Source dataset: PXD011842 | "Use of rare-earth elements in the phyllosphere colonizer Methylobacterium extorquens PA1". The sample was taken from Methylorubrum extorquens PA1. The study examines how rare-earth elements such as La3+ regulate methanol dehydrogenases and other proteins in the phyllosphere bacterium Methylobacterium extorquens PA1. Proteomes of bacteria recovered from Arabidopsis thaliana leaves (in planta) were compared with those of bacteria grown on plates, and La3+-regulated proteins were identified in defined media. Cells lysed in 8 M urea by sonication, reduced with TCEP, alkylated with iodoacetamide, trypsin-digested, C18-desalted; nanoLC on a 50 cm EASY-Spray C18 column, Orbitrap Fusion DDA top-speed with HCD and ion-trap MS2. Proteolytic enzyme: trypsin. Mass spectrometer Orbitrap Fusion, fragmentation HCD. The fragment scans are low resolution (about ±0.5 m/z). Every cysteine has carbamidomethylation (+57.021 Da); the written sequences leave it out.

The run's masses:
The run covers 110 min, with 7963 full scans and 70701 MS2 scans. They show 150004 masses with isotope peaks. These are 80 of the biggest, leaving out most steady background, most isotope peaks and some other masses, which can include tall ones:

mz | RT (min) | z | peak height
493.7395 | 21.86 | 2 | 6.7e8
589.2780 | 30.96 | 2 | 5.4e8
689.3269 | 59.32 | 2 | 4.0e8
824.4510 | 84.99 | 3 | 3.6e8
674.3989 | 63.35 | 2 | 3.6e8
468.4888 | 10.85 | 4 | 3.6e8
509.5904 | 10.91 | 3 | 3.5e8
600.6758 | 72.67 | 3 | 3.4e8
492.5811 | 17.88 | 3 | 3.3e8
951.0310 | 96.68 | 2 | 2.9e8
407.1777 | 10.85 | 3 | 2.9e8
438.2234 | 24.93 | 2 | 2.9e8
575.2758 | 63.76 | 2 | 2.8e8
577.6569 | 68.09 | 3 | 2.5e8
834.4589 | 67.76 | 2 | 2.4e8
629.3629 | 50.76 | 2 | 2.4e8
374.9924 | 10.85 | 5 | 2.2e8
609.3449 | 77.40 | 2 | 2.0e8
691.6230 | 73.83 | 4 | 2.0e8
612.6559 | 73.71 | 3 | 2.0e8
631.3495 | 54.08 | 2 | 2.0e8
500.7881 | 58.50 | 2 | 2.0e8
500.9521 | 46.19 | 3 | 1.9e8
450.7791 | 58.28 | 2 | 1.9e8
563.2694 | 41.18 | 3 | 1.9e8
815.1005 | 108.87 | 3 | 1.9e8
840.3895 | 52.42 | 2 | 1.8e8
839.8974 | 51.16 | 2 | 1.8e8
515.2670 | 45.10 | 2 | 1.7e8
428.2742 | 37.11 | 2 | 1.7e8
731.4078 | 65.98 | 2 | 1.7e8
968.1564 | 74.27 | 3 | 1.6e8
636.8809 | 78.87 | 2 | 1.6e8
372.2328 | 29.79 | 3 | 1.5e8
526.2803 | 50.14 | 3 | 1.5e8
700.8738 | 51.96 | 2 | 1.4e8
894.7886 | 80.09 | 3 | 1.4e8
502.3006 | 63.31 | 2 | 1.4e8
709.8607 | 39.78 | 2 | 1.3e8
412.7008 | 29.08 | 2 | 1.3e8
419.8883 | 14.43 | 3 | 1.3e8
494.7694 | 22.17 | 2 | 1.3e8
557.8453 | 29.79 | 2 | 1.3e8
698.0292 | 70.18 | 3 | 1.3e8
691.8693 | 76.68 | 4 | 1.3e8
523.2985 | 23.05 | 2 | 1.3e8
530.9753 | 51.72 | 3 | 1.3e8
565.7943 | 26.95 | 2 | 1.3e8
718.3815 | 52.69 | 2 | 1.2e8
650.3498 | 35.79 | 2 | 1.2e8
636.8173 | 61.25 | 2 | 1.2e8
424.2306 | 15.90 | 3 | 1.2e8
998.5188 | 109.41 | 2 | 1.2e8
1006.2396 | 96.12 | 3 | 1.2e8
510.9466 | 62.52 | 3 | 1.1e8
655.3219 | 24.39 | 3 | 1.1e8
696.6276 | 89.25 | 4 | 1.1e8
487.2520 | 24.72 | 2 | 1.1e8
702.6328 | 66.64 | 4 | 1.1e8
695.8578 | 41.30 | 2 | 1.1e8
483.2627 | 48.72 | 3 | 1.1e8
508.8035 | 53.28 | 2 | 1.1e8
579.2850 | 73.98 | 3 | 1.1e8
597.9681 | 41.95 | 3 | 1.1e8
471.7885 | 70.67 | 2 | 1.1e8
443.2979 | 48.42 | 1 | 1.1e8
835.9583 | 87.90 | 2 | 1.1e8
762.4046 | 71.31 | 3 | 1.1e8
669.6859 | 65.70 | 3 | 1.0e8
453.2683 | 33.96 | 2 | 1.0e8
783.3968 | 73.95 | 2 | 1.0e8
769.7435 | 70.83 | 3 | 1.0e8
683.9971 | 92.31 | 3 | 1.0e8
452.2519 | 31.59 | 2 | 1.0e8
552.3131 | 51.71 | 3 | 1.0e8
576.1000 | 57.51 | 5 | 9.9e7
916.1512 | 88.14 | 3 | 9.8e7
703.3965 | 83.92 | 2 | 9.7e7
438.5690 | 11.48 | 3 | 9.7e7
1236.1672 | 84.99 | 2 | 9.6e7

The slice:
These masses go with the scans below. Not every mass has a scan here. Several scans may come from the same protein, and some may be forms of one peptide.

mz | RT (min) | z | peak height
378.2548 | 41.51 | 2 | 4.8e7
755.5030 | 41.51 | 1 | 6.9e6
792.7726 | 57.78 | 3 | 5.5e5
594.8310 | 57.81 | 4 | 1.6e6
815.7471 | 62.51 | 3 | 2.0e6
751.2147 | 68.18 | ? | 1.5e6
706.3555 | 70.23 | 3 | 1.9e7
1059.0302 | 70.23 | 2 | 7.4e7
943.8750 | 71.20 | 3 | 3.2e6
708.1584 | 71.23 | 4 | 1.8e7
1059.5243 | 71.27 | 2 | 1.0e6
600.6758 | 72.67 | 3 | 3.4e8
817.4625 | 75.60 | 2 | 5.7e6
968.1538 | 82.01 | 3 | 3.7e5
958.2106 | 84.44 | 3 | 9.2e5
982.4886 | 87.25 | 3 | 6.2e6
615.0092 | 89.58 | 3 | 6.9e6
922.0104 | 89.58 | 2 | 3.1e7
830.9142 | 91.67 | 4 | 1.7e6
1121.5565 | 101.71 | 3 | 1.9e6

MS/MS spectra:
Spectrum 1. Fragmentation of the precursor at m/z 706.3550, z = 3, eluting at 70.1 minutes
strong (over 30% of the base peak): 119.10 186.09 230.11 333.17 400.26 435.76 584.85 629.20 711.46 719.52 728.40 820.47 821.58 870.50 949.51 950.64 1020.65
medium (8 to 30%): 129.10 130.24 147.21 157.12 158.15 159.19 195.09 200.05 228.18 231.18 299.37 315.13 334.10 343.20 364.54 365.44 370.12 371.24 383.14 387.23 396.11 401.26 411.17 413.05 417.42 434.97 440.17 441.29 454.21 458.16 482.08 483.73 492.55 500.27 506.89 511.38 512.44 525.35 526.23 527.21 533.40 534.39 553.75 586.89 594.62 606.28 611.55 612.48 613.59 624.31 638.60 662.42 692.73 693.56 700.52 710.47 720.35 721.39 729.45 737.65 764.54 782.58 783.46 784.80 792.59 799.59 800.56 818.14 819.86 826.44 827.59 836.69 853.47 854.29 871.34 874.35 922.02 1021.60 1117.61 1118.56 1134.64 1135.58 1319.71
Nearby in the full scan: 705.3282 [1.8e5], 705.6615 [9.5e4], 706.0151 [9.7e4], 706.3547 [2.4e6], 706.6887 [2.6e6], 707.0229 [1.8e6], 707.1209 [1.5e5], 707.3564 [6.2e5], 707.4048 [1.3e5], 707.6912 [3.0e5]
Match: TQLDGNVAALNAETGETVWK
Probability correct: 0.99
From: Methanol dehydrogenase, alpha subunit (mxaF, A0A1P8QPB7, Methylorubrum extorquens)
Annotation: 333.17 [y2] | 820.47 [y7] | 230.11 [b2] | 400.26 [b8(2+)] | 719.52 [y6] | 629.20 [b6] | 949.51 [y8] | 728.40 [b7 or b15(2+)] | 870.50 [b9] | 711.46 [b7-NH3] | 1020.65 [y9] | 584.85 [b12(2+)] | 950.64 [y8 13C] | 853.47 [b9-NH3] | 1134.64 [y10] | 720.35 [y6 13C] | 871.34 [b9 13C] | 147.21 [y1] | 1021.60 [y9 13C] | 799.59 [b8] | 710.47 [b7-H2O] | 440.17 [b4-H2O] | 492.55 [b10(2+)] | 1135.58 [y10 13C] | 533.40 [y4] | 624.31 [y11(2+)] | 343.20 [b3] | 159.19 [imm. W] | 458.16 [b4] | 662.42 [y5]

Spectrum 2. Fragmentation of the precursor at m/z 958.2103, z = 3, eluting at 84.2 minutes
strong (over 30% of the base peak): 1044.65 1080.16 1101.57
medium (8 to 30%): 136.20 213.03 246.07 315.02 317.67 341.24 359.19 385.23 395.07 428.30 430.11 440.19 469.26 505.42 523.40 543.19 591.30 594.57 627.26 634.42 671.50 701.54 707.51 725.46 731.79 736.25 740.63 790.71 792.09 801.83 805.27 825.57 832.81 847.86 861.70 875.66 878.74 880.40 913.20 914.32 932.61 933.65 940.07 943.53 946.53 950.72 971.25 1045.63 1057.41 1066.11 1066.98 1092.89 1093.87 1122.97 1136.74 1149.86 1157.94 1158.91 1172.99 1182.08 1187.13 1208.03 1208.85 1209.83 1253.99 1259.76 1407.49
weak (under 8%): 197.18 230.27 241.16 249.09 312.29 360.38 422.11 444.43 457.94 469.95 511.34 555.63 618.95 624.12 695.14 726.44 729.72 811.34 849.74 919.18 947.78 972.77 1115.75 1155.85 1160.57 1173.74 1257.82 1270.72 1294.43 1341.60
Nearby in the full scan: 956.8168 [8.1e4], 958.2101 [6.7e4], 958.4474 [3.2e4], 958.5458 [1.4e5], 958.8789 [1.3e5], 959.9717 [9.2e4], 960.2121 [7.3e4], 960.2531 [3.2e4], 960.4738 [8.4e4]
Match: VGSTLTIAPYVVKDK[Carbamyl]VIIGSSGAELGVR
Probability correct: 0.20
Could also be: VGSTLTIAPYVVK[Carbamyl]DKVIIGSSGAELGVR [0.15]
From: Methanol dehydrogenase, alpha subunit (mxaF, A0A1P8QPB7, Methylorubrum extorquens), if the peptide is right
Annotation (top candidate): 1101.57 [y21(2+)] | 932.61 [y10] | 1157.94 [y22(2+)] | 523.40 [y11(2+)] | 725.46 [b8-H2O] | 933.65 [y10 13C] | 136.20 [imm. Y] | 440.19 [b5-H2O] | 627.26 [y6-NH3] | 701.54 [y7] | 971.25 [b18(2+)] | 591.30 [y17(3+)] | 624.12 [y18(3+)] | 444.43 [y4] | 726.44 [b8-H2O 13C] | 1257.82 [y13] | 1173.74 [a12]

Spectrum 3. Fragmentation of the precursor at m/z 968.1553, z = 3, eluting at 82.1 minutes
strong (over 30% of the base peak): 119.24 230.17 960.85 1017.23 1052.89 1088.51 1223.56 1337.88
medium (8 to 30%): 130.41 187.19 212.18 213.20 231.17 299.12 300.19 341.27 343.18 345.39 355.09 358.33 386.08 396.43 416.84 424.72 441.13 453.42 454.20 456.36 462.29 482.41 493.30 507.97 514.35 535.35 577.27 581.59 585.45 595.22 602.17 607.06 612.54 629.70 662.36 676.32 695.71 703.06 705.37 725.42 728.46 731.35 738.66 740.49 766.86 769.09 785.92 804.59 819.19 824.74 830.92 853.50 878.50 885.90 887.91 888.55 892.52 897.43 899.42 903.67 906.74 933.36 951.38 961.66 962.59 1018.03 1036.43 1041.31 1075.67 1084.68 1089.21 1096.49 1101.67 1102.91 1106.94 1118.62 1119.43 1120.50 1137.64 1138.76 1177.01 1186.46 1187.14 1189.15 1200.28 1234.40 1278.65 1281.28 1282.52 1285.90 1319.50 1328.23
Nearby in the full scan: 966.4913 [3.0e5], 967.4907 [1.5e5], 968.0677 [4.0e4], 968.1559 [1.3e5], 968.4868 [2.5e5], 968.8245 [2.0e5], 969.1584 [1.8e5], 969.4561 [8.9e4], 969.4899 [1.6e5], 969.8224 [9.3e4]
Against scan 1, the neutral mass is about 785.40 Da heavier. The peaks in common include that scan's b2 and b3. Moved by the same mass, divided by the ion's charge: scan 1's y2 to 1118.62 (y9 here), y11(2+) to 1017.23 (y18(2+) here).
Match: TQLDGNVAALNAETGETVWKVENSDIK
Probability correct: 0.99
From: Methanol dehydrogenase, alpha subunit (mxaF, A0A1P8QPB7, Methylorubrum extorquens)
Annotation: 1088.51 [y20(2+)] | 230.17 [b2] | 1052.89 [y19(2+)] | 960.85 [y17(2+)] | 1223.56 [y23(2+)] | 1017.23 [y18(2+)] | 728.46 [b15(2+) or b7] | 1137.64 [y21(2+)] | 903.67 [y16(2+)] | 212.18 [b2-H2O] | 343.18 [b3] | 705.37 [y6] | 804.59 [y7] | 1118.62 [y9] | 462.29 [y4]

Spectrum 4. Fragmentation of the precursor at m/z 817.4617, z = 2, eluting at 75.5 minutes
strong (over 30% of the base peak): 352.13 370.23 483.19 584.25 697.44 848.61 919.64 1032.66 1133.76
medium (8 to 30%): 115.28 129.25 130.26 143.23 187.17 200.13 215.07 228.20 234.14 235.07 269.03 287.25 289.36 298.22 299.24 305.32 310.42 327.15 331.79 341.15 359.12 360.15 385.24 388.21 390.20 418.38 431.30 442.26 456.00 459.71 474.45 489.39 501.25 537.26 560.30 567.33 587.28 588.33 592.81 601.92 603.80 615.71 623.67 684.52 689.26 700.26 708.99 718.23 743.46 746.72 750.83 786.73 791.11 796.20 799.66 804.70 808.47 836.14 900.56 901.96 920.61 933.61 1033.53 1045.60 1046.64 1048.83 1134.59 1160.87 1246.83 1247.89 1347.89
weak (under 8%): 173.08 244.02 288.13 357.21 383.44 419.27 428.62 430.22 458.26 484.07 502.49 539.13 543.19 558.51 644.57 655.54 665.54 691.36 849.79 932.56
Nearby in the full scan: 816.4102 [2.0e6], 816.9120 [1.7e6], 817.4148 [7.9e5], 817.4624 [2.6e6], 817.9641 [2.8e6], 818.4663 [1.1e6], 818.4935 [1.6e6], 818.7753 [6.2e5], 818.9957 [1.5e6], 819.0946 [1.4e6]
Match: [Carbamyl]-VGSTLTIAPYVVKDK
Probability correct: 0.85
From: Methanol dehydrogenase, alpha subunit (mxaF, A0A1P8QPB7, Methylorubrum extorquens)
Annotation: 919.64 [y8] | 1133.76 [y10] | 848.61 [y7] | 370.23 [b4-H2O] | 584.25 [b6-H2O] | 1032.66 [y9] | 483.19 [b5-H2O] | 697.44 [b7-H2O] | 746.72 [y14(2+)] | 1046.64 [b10] | 920.61 [y8 13C] | 501.25 [b5] | 1134.59 [y10 13C] | 718.23 [y13(2+)] | 388.21 [b4] | 1246.83 [y11] | 489.39 [y4] | 200.13 [b2] | 129.25 [y1-H2O] | 1247.89 [y11 13C] | 1033.53 [y9 13C] | 390.20 [y3] | 143.23 [b1] | 808.47 [parent-H2O(2+)] | 287.25 [b3] | 1347.89 [y12] | 484.07 [b5-H2O 13C] | 665.54 [y12-H2O(2+)] | 558.51 [y10-H2O(2+)] | 849.79 [y7 13C]

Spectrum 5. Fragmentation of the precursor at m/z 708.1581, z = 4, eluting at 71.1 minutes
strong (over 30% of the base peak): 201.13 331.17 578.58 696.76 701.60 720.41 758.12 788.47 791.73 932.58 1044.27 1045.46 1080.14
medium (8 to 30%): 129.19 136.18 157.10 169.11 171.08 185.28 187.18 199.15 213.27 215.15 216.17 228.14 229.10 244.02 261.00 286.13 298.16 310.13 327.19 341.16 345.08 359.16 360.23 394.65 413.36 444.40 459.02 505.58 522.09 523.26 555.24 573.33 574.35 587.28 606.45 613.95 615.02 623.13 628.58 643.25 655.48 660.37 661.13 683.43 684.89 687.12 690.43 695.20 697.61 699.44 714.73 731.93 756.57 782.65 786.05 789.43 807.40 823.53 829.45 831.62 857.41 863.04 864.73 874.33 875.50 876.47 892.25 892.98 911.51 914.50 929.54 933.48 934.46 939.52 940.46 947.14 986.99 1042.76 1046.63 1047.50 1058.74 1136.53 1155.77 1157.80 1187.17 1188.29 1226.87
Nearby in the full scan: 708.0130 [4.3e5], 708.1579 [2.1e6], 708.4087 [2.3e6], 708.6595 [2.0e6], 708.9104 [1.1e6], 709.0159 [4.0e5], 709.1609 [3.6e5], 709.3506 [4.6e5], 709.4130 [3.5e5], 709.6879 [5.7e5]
Match: VGSTLTIAPYVVKDKVIIGSSGAELGVR
Probability correct: 0.99
From: Methanol dehydrogenase, alpha subunit (mxaF, A0A1P8QPB7, Methylorubrum extorquens)
Annotation: 1044.27 [y20(2+)] | 696.76 [y20(3+)] | 791.73 [y23(3+)] | 932.58 [y10] | 720.41 [y21(3+)] | 758.12 [y22(3+)] | 331.17 [y3] | 788.47 [y8] | 701.60 [y7] | 933.48 [y10 13C] | 157.10 [b2] | 875.50 [y9] | 1136.53 [y22(2+)] | 129.19 [a2] | 914.50 [y10-H2O or y18(2+)] | 444.40 [y4] | 244.02 [b3] | 327.19 [b4-H2O] | 345.08 [b4] | 789.43 [y8 13C] | 892.98 [b17(2+)] | 864.73 [y17(2+)] | 136.18 [imm. Y] | 876.47 [y9 13C] | 683.43 [y7-H2O] | 573.33 [y5]

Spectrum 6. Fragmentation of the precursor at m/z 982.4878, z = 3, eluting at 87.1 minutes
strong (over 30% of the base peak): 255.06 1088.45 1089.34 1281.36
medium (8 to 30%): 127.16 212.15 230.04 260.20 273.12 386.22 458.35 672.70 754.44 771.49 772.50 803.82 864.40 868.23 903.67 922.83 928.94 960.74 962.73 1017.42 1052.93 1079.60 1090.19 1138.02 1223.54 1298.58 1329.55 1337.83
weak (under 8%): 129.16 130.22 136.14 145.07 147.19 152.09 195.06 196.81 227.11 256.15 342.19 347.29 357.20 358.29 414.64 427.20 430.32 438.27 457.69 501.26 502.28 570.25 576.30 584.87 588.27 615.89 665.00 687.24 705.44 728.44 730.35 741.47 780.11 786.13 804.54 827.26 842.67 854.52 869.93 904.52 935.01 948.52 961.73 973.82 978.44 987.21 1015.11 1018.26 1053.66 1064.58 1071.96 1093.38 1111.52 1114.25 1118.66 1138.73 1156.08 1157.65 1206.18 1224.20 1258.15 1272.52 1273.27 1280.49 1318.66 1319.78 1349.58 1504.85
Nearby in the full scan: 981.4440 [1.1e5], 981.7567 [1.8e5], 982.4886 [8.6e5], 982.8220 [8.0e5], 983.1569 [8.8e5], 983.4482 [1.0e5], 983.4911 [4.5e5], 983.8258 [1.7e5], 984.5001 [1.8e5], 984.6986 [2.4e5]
Against scan 3, this peptide measures about 43.00 Da heavier. Shared peaks include that scan's y9, y16(2+), y17(2+), y18(2+), y19(2+), y20(2+), y21(2+) and y23(2+). Shifted by that mass: scan 3's b2 to 273.12, b3 to 386.22.
Match: [Carbamyl]-TQLDGNVAALNAETGETVWKVENSDIK
Probability correct: 0.90
From: Methanol dehydrogenase, alpha subunit (mxaF, A0A1P8QPB7, Methylorubrum extorquens)
Annotation: 1088.45 [y20(2+)] | 255.06 [b2-H2O] | 1138.02 [y21(2+)] | 771.49 [b7] | 273.12 [b2] | 1052.93 [y19(2+)] | 960.74 [y17(2+)] | 1223.54 [y23(2+)] | 386.22 [b3] | 903.67 [y16(2+)] | 260.20 [y2] | 772.50 [b7 13C] | 1017.42 [y18(2+)] | 803.82 [y14(2+)] | 754.44 [b7-NH3] | 868.23 [y15(2+)] | 1118.66 [y9] | 357.20 [y3-H2O] | 804.54 [y7] | 147.19 [y1] | 145.07 [b1] | 501.26 [b4] | 1318.66 [y11] | 705.44 [y6] | 576.30 [y5] | 1504.85 [y13] | 1319.78 [y11 13C]

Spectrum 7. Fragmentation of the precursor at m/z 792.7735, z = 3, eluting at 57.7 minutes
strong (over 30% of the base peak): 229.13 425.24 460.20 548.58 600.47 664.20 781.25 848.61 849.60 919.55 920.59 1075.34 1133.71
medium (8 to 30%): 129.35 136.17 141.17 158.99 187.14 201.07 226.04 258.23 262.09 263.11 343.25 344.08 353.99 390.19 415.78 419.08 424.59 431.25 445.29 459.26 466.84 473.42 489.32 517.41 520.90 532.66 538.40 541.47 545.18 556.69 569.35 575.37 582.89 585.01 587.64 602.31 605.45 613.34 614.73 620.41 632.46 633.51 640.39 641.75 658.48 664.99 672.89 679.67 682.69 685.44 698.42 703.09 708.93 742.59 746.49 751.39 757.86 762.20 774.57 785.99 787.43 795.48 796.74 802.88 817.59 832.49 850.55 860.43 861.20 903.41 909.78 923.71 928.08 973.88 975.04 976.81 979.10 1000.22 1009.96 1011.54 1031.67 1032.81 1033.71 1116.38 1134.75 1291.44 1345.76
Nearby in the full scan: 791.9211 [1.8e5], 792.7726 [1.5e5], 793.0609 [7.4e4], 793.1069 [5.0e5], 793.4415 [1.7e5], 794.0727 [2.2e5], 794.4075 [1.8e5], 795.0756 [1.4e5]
Against scan 4, this peptide measures about 742.39 Da heavier. Recurring here: that scan's y3, y4, y7, y8, y9, y10 and y14(2+).
Match: VENSDIKVGSTLTIAPYVVKDK
Probability correct: 0.99
From: Methanol dehydrogenase, alpha subunit (mxaF, A0A1P8QPB7, Methylorubrum extorquens)
Annotation: 848.61 [y7] | 229.13 [b2] | 425.24 [y7(2+)] | 460.20 [y8(2+)] | 1133.71 [y10] | 919.55 [y8] | 201.07 [a2] | 1032.81 [y9] | 545.18 [b5] | 390.19 [y3] | 746.49 [y14(2+)] | 489.32 [y4] | 1134.75 [y10 13C] | 751.39 [y6] | 136.17 [imm. Y] | 1033.71 [y9 13C] | 343.25 [b3] | 658.48 [b6] | 1011.54 [b10-H2O] | 262.09 [y2] | 640.39 [b6-H2O]

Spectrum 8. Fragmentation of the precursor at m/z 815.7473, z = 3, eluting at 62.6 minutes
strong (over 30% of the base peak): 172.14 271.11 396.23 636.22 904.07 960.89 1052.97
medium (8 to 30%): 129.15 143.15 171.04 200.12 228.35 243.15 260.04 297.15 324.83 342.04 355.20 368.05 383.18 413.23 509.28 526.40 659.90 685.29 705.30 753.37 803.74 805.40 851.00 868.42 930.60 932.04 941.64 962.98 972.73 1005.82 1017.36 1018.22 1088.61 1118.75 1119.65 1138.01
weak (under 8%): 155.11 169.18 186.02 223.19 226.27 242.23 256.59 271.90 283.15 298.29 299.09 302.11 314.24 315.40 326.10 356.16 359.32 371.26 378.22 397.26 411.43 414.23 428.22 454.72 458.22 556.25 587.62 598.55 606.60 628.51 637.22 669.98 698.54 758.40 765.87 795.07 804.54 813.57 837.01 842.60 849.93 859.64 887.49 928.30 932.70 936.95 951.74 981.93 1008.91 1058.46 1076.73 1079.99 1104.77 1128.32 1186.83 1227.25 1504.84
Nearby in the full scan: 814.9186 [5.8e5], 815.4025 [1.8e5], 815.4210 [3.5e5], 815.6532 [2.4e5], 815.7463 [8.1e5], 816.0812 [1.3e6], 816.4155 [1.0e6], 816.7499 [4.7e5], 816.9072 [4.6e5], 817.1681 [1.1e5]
Relative to scan 3, this peptide measures about 457.22 Da lighter. Recurring here: that scan's y6, y9, y17(2+), y18(2+), y19(2+) and y21(2+).
Match: GNVAALNAETGETVWKVENSDIK
Probability correct: 0.99
From: Methanol dehydrogenase, alpha subunit (mxaF, A0A1P8QPB7, Methylorubrum extorquens)
Annotation: 960.89 [y17(2+)] | 172.14 [b2] | 1052.97 [y19(2+)] | 396.23 [b5-NH3] | 271.11 [b3] | 1017.36 [y18(2+)] | 868.42 [y15(2+)] | 526.40 [b6] | 260.04 [y2] | 243.15 [a3 or y2-NH3] | 1138.01 [y21(2+)] | 941.64 [b10] | 342.04 [b4] | 659.90 [y11(2+)] | 705.30 [y6] | 129.15 [y1-H2O] | 413.23 [b5] | 509.28 [b6-NH3] | 1118.75 [y9] | 803.74 [y14(2+)] | 155.11 [b2-NH3] | 242.23 [y2-H2O] | 397.26 [b5-NH3 13C] | 1504.84 [y13] | 932.70 [y8]

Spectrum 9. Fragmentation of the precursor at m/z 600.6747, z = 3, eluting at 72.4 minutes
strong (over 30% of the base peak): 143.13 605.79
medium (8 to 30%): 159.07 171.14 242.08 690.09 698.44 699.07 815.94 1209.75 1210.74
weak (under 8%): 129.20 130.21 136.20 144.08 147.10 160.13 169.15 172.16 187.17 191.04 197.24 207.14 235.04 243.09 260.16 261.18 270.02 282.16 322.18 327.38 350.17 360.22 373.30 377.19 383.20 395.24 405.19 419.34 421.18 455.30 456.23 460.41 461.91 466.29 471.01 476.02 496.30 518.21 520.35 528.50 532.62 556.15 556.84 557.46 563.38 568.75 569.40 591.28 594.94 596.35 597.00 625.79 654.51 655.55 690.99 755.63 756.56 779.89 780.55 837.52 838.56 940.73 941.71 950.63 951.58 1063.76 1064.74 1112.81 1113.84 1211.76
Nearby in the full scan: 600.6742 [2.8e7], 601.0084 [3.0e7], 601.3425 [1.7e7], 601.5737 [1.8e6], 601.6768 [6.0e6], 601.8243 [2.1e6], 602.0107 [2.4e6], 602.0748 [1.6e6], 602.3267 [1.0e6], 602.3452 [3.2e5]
Match: GLAYWPGDGKTPALILK
Probability correct: 0.99
From: Methanol dehydrogenase, alpha subunit (mxaF, A0A1P8QPB7, Methylorubrum extorquens)
Annotation: 605.79 [y12(2+)] | 143.13 [a2] | 171.14 [b2] | 159.07 [imm. W] | 815.94 [y15(2+)] | 698.44 [y13(2+)] | 242.08 [b3] | 690.09 [y13-NH3(2+)] | 1209.75 [y12] | 136.20 [imm. Y] | 260.16 [y2] | 654.51 [y6] | 147.10 [y1] | 129.20 [y1-H2O] | 755.63 [y7] | 1112.81 [y11] | 655.55 [y6 13C] | 940.73 [y9] | 556.84 [y11(2+)] | 471.01 [y9(2+)] | 557.46 [y5] | 596.35 [y12-H2O(2+)] | 373.30 [y3] | 528.50 [y10(2+)] | 461.91 [y9-H2O(2+)] | 756.56 [y7 13C] | 1113.84 [y11 13C]

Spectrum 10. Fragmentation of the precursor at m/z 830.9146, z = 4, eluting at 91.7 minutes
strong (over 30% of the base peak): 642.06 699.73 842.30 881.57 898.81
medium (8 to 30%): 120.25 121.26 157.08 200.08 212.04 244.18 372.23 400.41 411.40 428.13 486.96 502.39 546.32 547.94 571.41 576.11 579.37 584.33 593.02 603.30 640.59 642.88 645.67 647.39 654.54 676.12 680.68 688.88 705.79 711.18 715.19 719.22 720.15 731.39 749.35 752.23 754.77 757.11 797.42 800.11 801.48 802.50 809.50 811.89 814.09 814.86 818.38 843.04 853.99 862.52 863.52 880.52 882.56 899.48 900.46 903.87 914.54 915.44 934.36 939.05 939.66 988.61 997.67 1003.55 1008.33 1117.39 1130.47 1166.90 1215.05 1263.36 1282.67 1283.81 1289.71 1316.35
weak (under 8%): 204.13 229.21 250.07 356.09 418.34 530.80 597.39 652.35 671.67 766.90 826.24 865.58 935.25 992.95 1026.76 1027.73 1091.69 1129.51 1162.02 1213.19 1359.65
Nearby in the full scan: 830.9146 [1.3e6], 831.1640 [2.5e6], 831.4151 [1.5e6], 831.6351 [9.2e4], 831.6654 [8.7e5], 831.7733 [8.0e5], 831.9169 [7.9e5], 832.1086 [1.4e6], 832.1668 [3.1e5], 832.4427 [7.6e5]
Match: MYIHTSFPNN[Deamidated]TFALGLDDPGTILWQDKPK
Probability correct: 0.20
Could also be: MYIHTSFPNNTFALGLDDPGTILWQ[Deamidated]DKPK [0.15]; MYIHTSFPN[Deamidated]NTFALGLDDPGTILWQDKPK [0.05]
From: Methanol dehydrogenase, alpha subunit (mxaF, A0A1P8QPB7, Methylorubrum extorquens), if the peptide is right
Annotation (top candidate): 842.30 [y15(2+)] | 642.06 [y11(2+)] | 699.73 [y12(2+) or y19-H2O(3+)] | 898.81 [y16(2+)] | 934.36 [y17(2+)] | 120.25 [imm. F] | 1282.67 [y11] | 801.48 [y6] | 914.54 [y7] | 880.52 [b7] | 757.11 [y13(2+)] | 244.18 [y2] | 1283.81 [y11 13C] | 546.32 [b9(2+)] | 802.50 [y6 13C] | 372.23 [y3] | 654.54 [b11(2+)] | 915.44 [y7 13C] | 597.39 [y5-H2O] | 1026.76 [b27(3+)] | 1091.69 [b9]

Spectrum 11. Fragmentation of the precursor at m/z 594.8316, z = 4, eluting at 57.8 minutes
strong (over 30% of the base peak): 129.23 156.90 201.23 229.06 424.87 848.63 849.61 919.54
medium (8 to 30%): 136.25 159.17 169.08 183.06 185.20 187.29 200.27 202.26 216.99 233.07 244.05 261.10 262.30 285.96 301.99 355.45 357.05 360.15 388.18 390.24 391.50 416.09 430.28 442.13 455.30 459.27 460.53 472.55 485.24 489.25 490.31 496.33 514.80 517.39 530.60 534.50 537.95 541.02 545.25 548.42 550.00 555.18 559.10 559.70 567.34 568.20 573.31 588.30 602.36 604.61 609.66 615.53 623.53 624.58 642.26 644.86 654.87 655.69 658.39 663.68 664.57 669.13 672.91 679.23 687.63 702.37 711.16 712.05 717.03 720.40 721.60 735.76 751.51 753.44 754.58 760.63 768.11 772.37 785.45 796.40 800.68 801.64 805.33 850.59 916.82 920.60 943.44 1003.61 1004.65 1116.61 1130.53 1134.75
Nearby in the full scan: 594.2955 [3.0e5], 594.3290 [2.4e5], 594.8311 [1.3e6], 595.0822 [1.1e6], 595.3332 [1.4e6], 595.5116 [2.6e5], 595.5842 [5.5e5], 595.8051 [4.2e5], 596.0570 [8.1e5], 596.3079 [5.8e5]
The same neutral mass as scan 7, at another charge and at about the same time. Recurring here: that scan's b2, b5, y3, y4, y6, y7, y7(2+) and y8.
Match: VENSDIKVGSTLTIAPYVVKDK
Probability correct: 0.99
From: Methanol dehydrogenase, alpha subunit (mxaF, A0A1P8QPB7, Methylorubrum extorquens)
Annotation: 424.87 [y7(2+)] | 848.63 [y7] | 201.23 [a2] | 919.54 [y8] | 229.06 [b2] | 849.61 [y7 13C] | 129.23 [y1-H2O] | 588.30 [y5] | 489.25 [y4] | 751.51 [y6] | 672.91 [b13(2+)] | 1116.61 [y10-NH3] | 920.60 [y8 13C] | 545.25 [b5] | 916.82 [y17(2+)] | 1130.53 [b11] | 390.24 [y3]

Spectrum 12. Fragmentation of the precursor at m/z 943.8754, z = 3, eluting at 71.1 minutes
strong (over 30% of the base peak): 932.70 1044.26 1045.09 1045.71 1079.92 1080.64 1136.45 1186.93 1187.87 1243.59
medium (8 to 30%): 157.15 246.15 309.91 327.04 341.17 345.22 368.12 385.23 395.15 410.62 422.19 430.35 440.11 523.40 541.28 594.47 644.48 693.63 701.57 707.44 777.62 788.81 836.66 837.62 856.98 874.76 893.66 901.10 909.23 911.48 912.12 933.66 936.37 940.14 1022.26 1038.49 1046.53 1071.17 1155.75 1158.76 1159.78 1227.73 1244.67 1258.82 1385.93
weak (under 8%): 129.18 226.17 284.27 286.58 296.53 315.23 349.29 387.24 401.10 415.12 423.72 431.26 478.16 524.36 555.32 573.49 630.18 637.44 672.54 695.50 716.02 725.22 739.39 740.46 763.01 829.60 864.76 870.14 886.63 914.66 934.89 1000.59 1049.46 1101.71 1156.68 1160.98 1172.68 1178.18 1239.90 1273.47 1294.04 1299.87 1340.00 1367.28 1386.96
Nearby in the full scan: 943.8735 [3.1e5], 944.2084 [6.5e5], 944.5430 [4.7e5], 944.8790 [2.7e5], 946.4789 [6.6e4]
Same neutral mass as scan 5, at another charge and at about the same time. Recurring here: scan 5's b2, b4, y5, y7, y10, y17(2+), y20(2+) and y22(2+).
Match: VGSTLTIAPYVVKDKVIIGSSGAELGVR
Probability correct: 0.99
From: Methanol dehydrogenase, alpha subunit (mxaF, A0A1P8QPB7, Methylorubrum extorquens)
Annotation: 1186.93 [y23(2+)] | 1079.92 [y21(2+)] | 1044.26 [y20(2+)] | 932.70 [y10] | 1136.45 [y22(2+)] | 1045.71 [y11] | 1243.59 [y24(2+)] | 933.66 [y10 13C] | 1158.76 [y12] | 693.63 [y14(2+)] | 541.28 [b6-H2O] | 644.48 [y6] | 701.57 [y7] | 395.15 [y8(2+)] | 836.66 [b16(2+)] | 1159.78 [y12 13C] | 523.40 [y11(2+)] | 1046.53 [y11 13C] | 430.35 [a5] | 345.22 [b4] | 1385.93 [y14] | 157.15 [b2] | 672.54 [b7] | 129.18 [a2] | 1386.96 [y14 13C] | 555.32 [y5-H2O] | 226.17 [b3-H2O] | 1294.04 [y25(2+)] | 573.49 [y5] | 864.76 [y17(2+)]

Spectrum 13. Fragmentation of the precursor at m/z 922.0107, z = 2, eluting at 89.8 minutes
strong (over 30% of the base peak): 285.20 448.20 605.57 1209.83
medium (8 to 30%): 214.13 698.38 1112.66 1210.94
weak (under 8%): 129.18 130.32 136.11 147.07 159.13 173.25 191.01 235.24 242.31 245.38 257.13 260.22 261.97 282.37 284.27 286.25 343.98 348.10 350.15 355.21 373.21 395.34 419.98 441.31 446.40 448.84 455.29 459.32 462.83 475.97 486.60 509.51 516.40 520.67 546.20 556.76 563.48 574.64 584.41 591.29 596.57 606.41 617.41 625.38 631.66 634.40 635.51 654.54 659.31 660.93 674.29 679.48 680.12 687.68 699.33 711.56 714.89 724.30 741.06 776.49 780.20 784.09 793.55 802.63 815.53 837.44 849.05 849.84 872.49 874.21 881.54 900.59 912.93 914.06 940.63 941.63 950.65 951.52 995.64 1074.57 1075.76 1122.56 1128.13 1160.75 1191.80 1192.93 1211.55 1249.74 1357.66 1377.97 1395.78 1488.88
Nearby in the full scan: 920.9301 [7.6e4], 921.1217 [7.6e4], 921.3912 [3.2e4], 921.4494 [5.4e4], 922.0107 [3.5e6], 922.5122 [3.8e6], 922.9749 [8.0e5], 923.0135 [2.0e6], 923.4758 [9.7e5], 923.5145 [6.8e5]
Against scan 9, this peptide measures about 43.00 Da heavier. The peaks in common include scan 9's y2, y3, y6, y9, y11, y12, y12(2+) and y13(2+). Shifted by that mass: scan 9's b2 to 214.13, b3 to 285.20.
Match: [Carbamyl]-GLAYWPGDGKTPALILK
Probability correct: 0.90
From: Methanol dehydrogenase, alpha subunit (mxaF, A0A1P8QPB7, Methylorubrum extorquens)
Annotation: 285.20 [b3] | 1209.83 [y12] | 448.20 [b4] | 605.57 [y12(2+)] | 214.13 [b2] | 1112.66 [y11] | 1210.94 [y12 13C] | 698.38 [y13(2+)] | 260.22 [y2] | 654.54 [y6] | 1395.78 [y13] | 634.40 [b5] | 1357.66 [b13] | 1191.80 [y12-H2O] | 147.07 [y1] | 940.63 [y9] | 373.21 [y3] | 1192.93 [y12-H2O 13C] | 159.13 [imm. W] | 941.63 [y9 13C] | 635.51 [b5 13C]

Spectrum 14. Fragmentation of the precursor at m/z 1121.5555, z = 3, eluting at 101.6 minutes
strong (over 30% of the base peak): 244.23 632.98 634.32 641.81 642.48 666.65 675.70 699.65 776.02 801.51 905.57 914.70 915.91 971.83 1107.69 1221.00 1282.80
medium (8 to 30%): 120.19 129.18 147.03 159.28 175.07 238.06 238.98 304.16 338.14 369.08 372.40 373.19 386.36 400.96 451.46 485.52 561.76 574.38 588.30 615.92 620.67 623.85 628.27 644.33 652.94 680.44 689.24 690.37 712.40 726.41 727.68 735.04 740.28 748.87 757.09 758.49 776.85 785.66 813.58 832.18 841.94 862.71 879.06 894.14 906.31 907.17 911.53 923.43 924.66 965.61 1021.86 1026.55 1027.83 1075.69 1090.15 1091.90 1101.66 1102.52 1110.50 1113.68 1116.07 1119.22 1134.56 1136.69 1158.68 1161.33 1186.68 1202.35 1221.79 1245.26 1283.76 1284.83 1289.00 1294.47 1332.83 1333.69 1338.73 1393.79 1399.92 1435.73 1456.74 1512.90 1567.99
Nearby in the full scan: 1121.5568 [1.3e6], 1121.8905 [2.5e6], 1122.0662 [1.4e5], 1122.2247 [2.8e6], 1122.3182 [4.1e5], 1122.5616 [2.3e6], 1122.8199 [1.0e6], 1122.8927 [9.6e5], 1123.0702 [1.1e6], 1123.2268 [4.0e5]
Match: [Carbamyl]-MYIHTSFPNNTFALGLDDPGTILWQDKPK
Probability correct: 0.85
From: Methanol dehydrogenase, alpha subunit (mxaF, A0A1P8QPB7, Methylorubrum extorquens)
Annotation: 641.81 [y11(2+)] | 914.70 [y7] | 1282.80 [y11] | 675.70 [b11(2+)] | 699.65 [y12(2+)] | 244.23 [y2] | 1221.00 [y22(2+)] | 971.83 [y26(3+)] | 801.51 [y6] | 372.40 [y3] | 338.14 [b2] | 923.43 [b7] | 588.30 [b4] | 1283.76 [y11 13C] | 1294.47 [y23(2+)] | 120.19 [imm. F] | 129.18 [y1-H2O] | 813.58 [y14(2+)] | 757.09 [y13(2+)] | 841.94 [y15(2+)] | 748.87 [b12(2+)] | 175.07 [b1] | 1134.56 [b9] | 1512.90 [y13] | 1456.74 [y26(2+)] | 159.28 [imm. W] | 147.03 [y1 or a1]

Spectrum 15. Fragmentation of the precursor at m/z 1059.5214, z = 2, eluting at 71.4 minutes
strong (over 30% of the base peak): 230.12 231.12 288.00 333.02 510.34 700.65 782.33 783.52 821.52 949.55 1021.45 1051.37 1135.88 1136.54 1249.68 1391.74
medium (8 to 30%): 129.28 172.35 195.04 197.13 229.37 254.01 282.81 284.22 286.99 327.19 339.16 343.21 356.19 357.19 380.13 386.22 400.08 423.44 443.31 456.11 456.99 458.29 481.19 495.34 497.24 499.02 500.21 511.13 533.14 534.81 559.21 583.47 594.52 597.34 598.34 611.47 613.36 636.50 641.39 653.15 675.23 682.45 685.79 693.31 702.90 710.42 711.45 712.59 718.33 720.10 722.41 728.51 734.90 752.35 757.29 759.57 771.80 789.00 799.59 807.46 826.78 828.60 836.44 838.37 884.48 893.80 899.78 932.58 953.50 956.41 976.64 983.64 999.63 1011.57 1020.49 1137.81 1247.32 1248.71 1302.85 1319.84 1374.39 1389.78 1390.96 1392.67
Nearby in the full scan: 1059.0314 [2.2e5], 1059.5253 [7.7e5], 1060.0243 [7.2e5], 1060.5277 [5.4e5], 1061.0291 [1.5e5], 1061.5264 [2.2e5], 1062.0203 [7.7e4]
Match: TQLDGNVAALN[Deamidated]AETGETVWK
Probability correct: 0.25
From: Methanol dehydrogenase, alpha subunit (mxaF, A0A1P8QPB7, Methylorubrum extorquens), if the peptide is right
Annotation: 230.12 [b2] | 782.33 [b8-NH3] | 333.02 [y2] | 1135.88 [y10] | 949.55 [y8] | 1051.37 [parent-NH3(2+)] | 710.42 [b7-H2O] | 728.51 [b7] | 343.21 [b3] | 1248.71 [y11] | 1319.84 [y12] | 611.47 [b6-H2O] | 1020.49 [y9] | 497.24 [b5-H2O] | 983.64 [b10] | 799.59 [b8] | 458.29 [b4]

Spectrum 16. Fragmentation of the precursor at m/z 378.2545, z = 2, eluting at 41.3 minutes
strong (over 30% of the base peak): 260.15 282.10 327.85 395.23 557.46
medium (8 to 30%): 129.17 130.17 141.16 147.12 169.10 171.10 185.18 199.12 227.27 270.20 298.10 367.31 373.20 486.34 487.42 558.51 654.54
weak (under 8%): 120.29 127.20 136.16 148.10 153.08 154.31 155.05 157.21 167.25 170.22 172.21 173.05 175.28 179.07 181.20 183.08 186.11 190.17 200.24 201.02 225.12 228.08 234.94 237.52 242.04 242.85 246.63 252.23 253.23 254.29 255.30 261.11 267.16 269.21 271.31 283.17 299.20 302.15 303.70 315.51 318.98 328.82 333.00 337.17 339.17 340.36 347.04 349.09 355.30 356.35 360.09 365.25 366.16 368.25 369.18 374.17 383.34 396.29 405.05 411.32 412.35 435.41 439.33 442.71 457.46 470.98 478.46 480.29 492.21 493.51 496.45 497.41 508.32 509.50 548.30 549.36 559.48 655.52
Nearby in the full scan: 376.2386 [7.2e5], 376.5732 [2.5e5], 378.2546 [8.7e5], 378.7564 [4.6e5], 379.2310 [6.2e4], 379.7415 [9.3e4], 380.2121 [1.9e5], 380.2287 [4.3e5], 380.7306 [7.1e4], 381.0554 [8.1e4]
Compared with scan 9, the neutral mass is about 1044.51 Da lighter. Shared peaks include that scan's y1, y2, y3, y5 and y6.
Match: TPALILK
Probability correct: 0.99
From: Methanol dehydrogenase, alpha subunit (mxaF, A0A1P8QPB7, Methylorubrum extorquens)
Annotation: 327.85 [y6(2+)] | 557.46 [y5] | 260.15 [y2] | 129.17 [y1-H2O] | 147.12 [y1] | 486.34 [y4] | 171.10 [a2] | 199.12 [b2] | 654.54 [y6] | 558.51 [y5 13C] | 270.20 [b3] | 373.20 [y3] | 655.52 [y6 13C] | 383.34 [b4] | 496.45 [b5] | 252.23 [b3-H2O] | 181.20 [b2-H2O] | 374.17 [y3 13C]

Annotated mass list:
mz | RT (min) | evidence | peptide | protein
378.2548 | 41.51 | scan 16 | TPALILK | mxaF
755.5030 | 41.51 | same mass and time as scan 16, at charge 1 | TPALILK | mxaF
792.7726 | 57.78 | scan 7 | VENSDIKVGSTLTIAPYVVKDK | mxaF
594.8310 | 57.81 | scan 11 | VENSDIKVGSTLTIAPYVVKDK | mxaF
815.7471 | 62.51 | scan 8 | GNVAALNAETGETVWKVENSDIK | mxaF
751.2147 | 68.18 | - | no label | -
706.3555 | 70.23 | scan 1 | TQLDGNVAALNAETGETVWK | mxaF
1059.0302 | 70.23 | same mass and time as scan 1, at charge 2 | TQLDGNVAALNAETGETVWK | mxaF
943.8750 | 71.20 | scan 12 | VGSTLTIAPYVVKDKVIIGSSGAELGVR | mxaF
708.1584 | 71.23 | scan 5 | VGSTLTIAPYVVKDKVIIGSSGAELGVR | mxaF
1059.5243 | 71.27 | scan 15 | TQLDGNVAALN[Deamidated]AETGETVWK (only a guess) | mxaF, if the peptide is right
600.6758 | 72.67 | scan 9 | GLAYWPGDGKTPALILK | mxaF
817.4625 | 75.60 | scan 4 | [Carbamyl]-VGSTLTIAPYVVKDK | mxaF
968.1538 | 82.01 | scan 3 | TQLDGNVAALNAETGETVWKVENSDIK | mxaF
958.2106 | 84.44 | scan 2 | VGSTLTIAPYVVKDK[Carbamyl]VIIGSSGAELGVR (only a guess) | mxaF, if the peptide is right
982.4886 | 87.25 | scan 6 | [Carbamyl]-TQLDGNVAALNAETGETVWKVENSDIK | mxaF
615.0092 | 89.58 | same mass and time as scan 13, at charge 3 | [Carbamyl]-GLAYWPGDGKTPALILK | mxaF
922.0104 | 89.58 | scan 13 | [Carbamyl]-GLAYWPGDGKTPALILK | mxaF
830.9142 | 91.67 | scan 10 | MYIHTSFPNN[Deamidated]TFALGLDDPGTILWQDKPK (only a guess) | mxaF, if the peptide is right
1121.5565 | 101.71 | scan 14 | [Carbamyl]-MYIHTSFPNNTFALGLDDPGTILWQDKPK | mxaF

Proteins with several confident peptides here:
- Scans 1, 3, 4, 5, 6, 7, 8, 9, 11, 12, 13, 14 and 16: 9 peptides of Methanol dehydrogenase, alpha subunit (mxaF, A0A1P8QPB7, Methylorubrum extorquens). These scans cover residues 92-120 and 137-208 of its 626 residues. Scans 2, 10 and 15 may belong here too.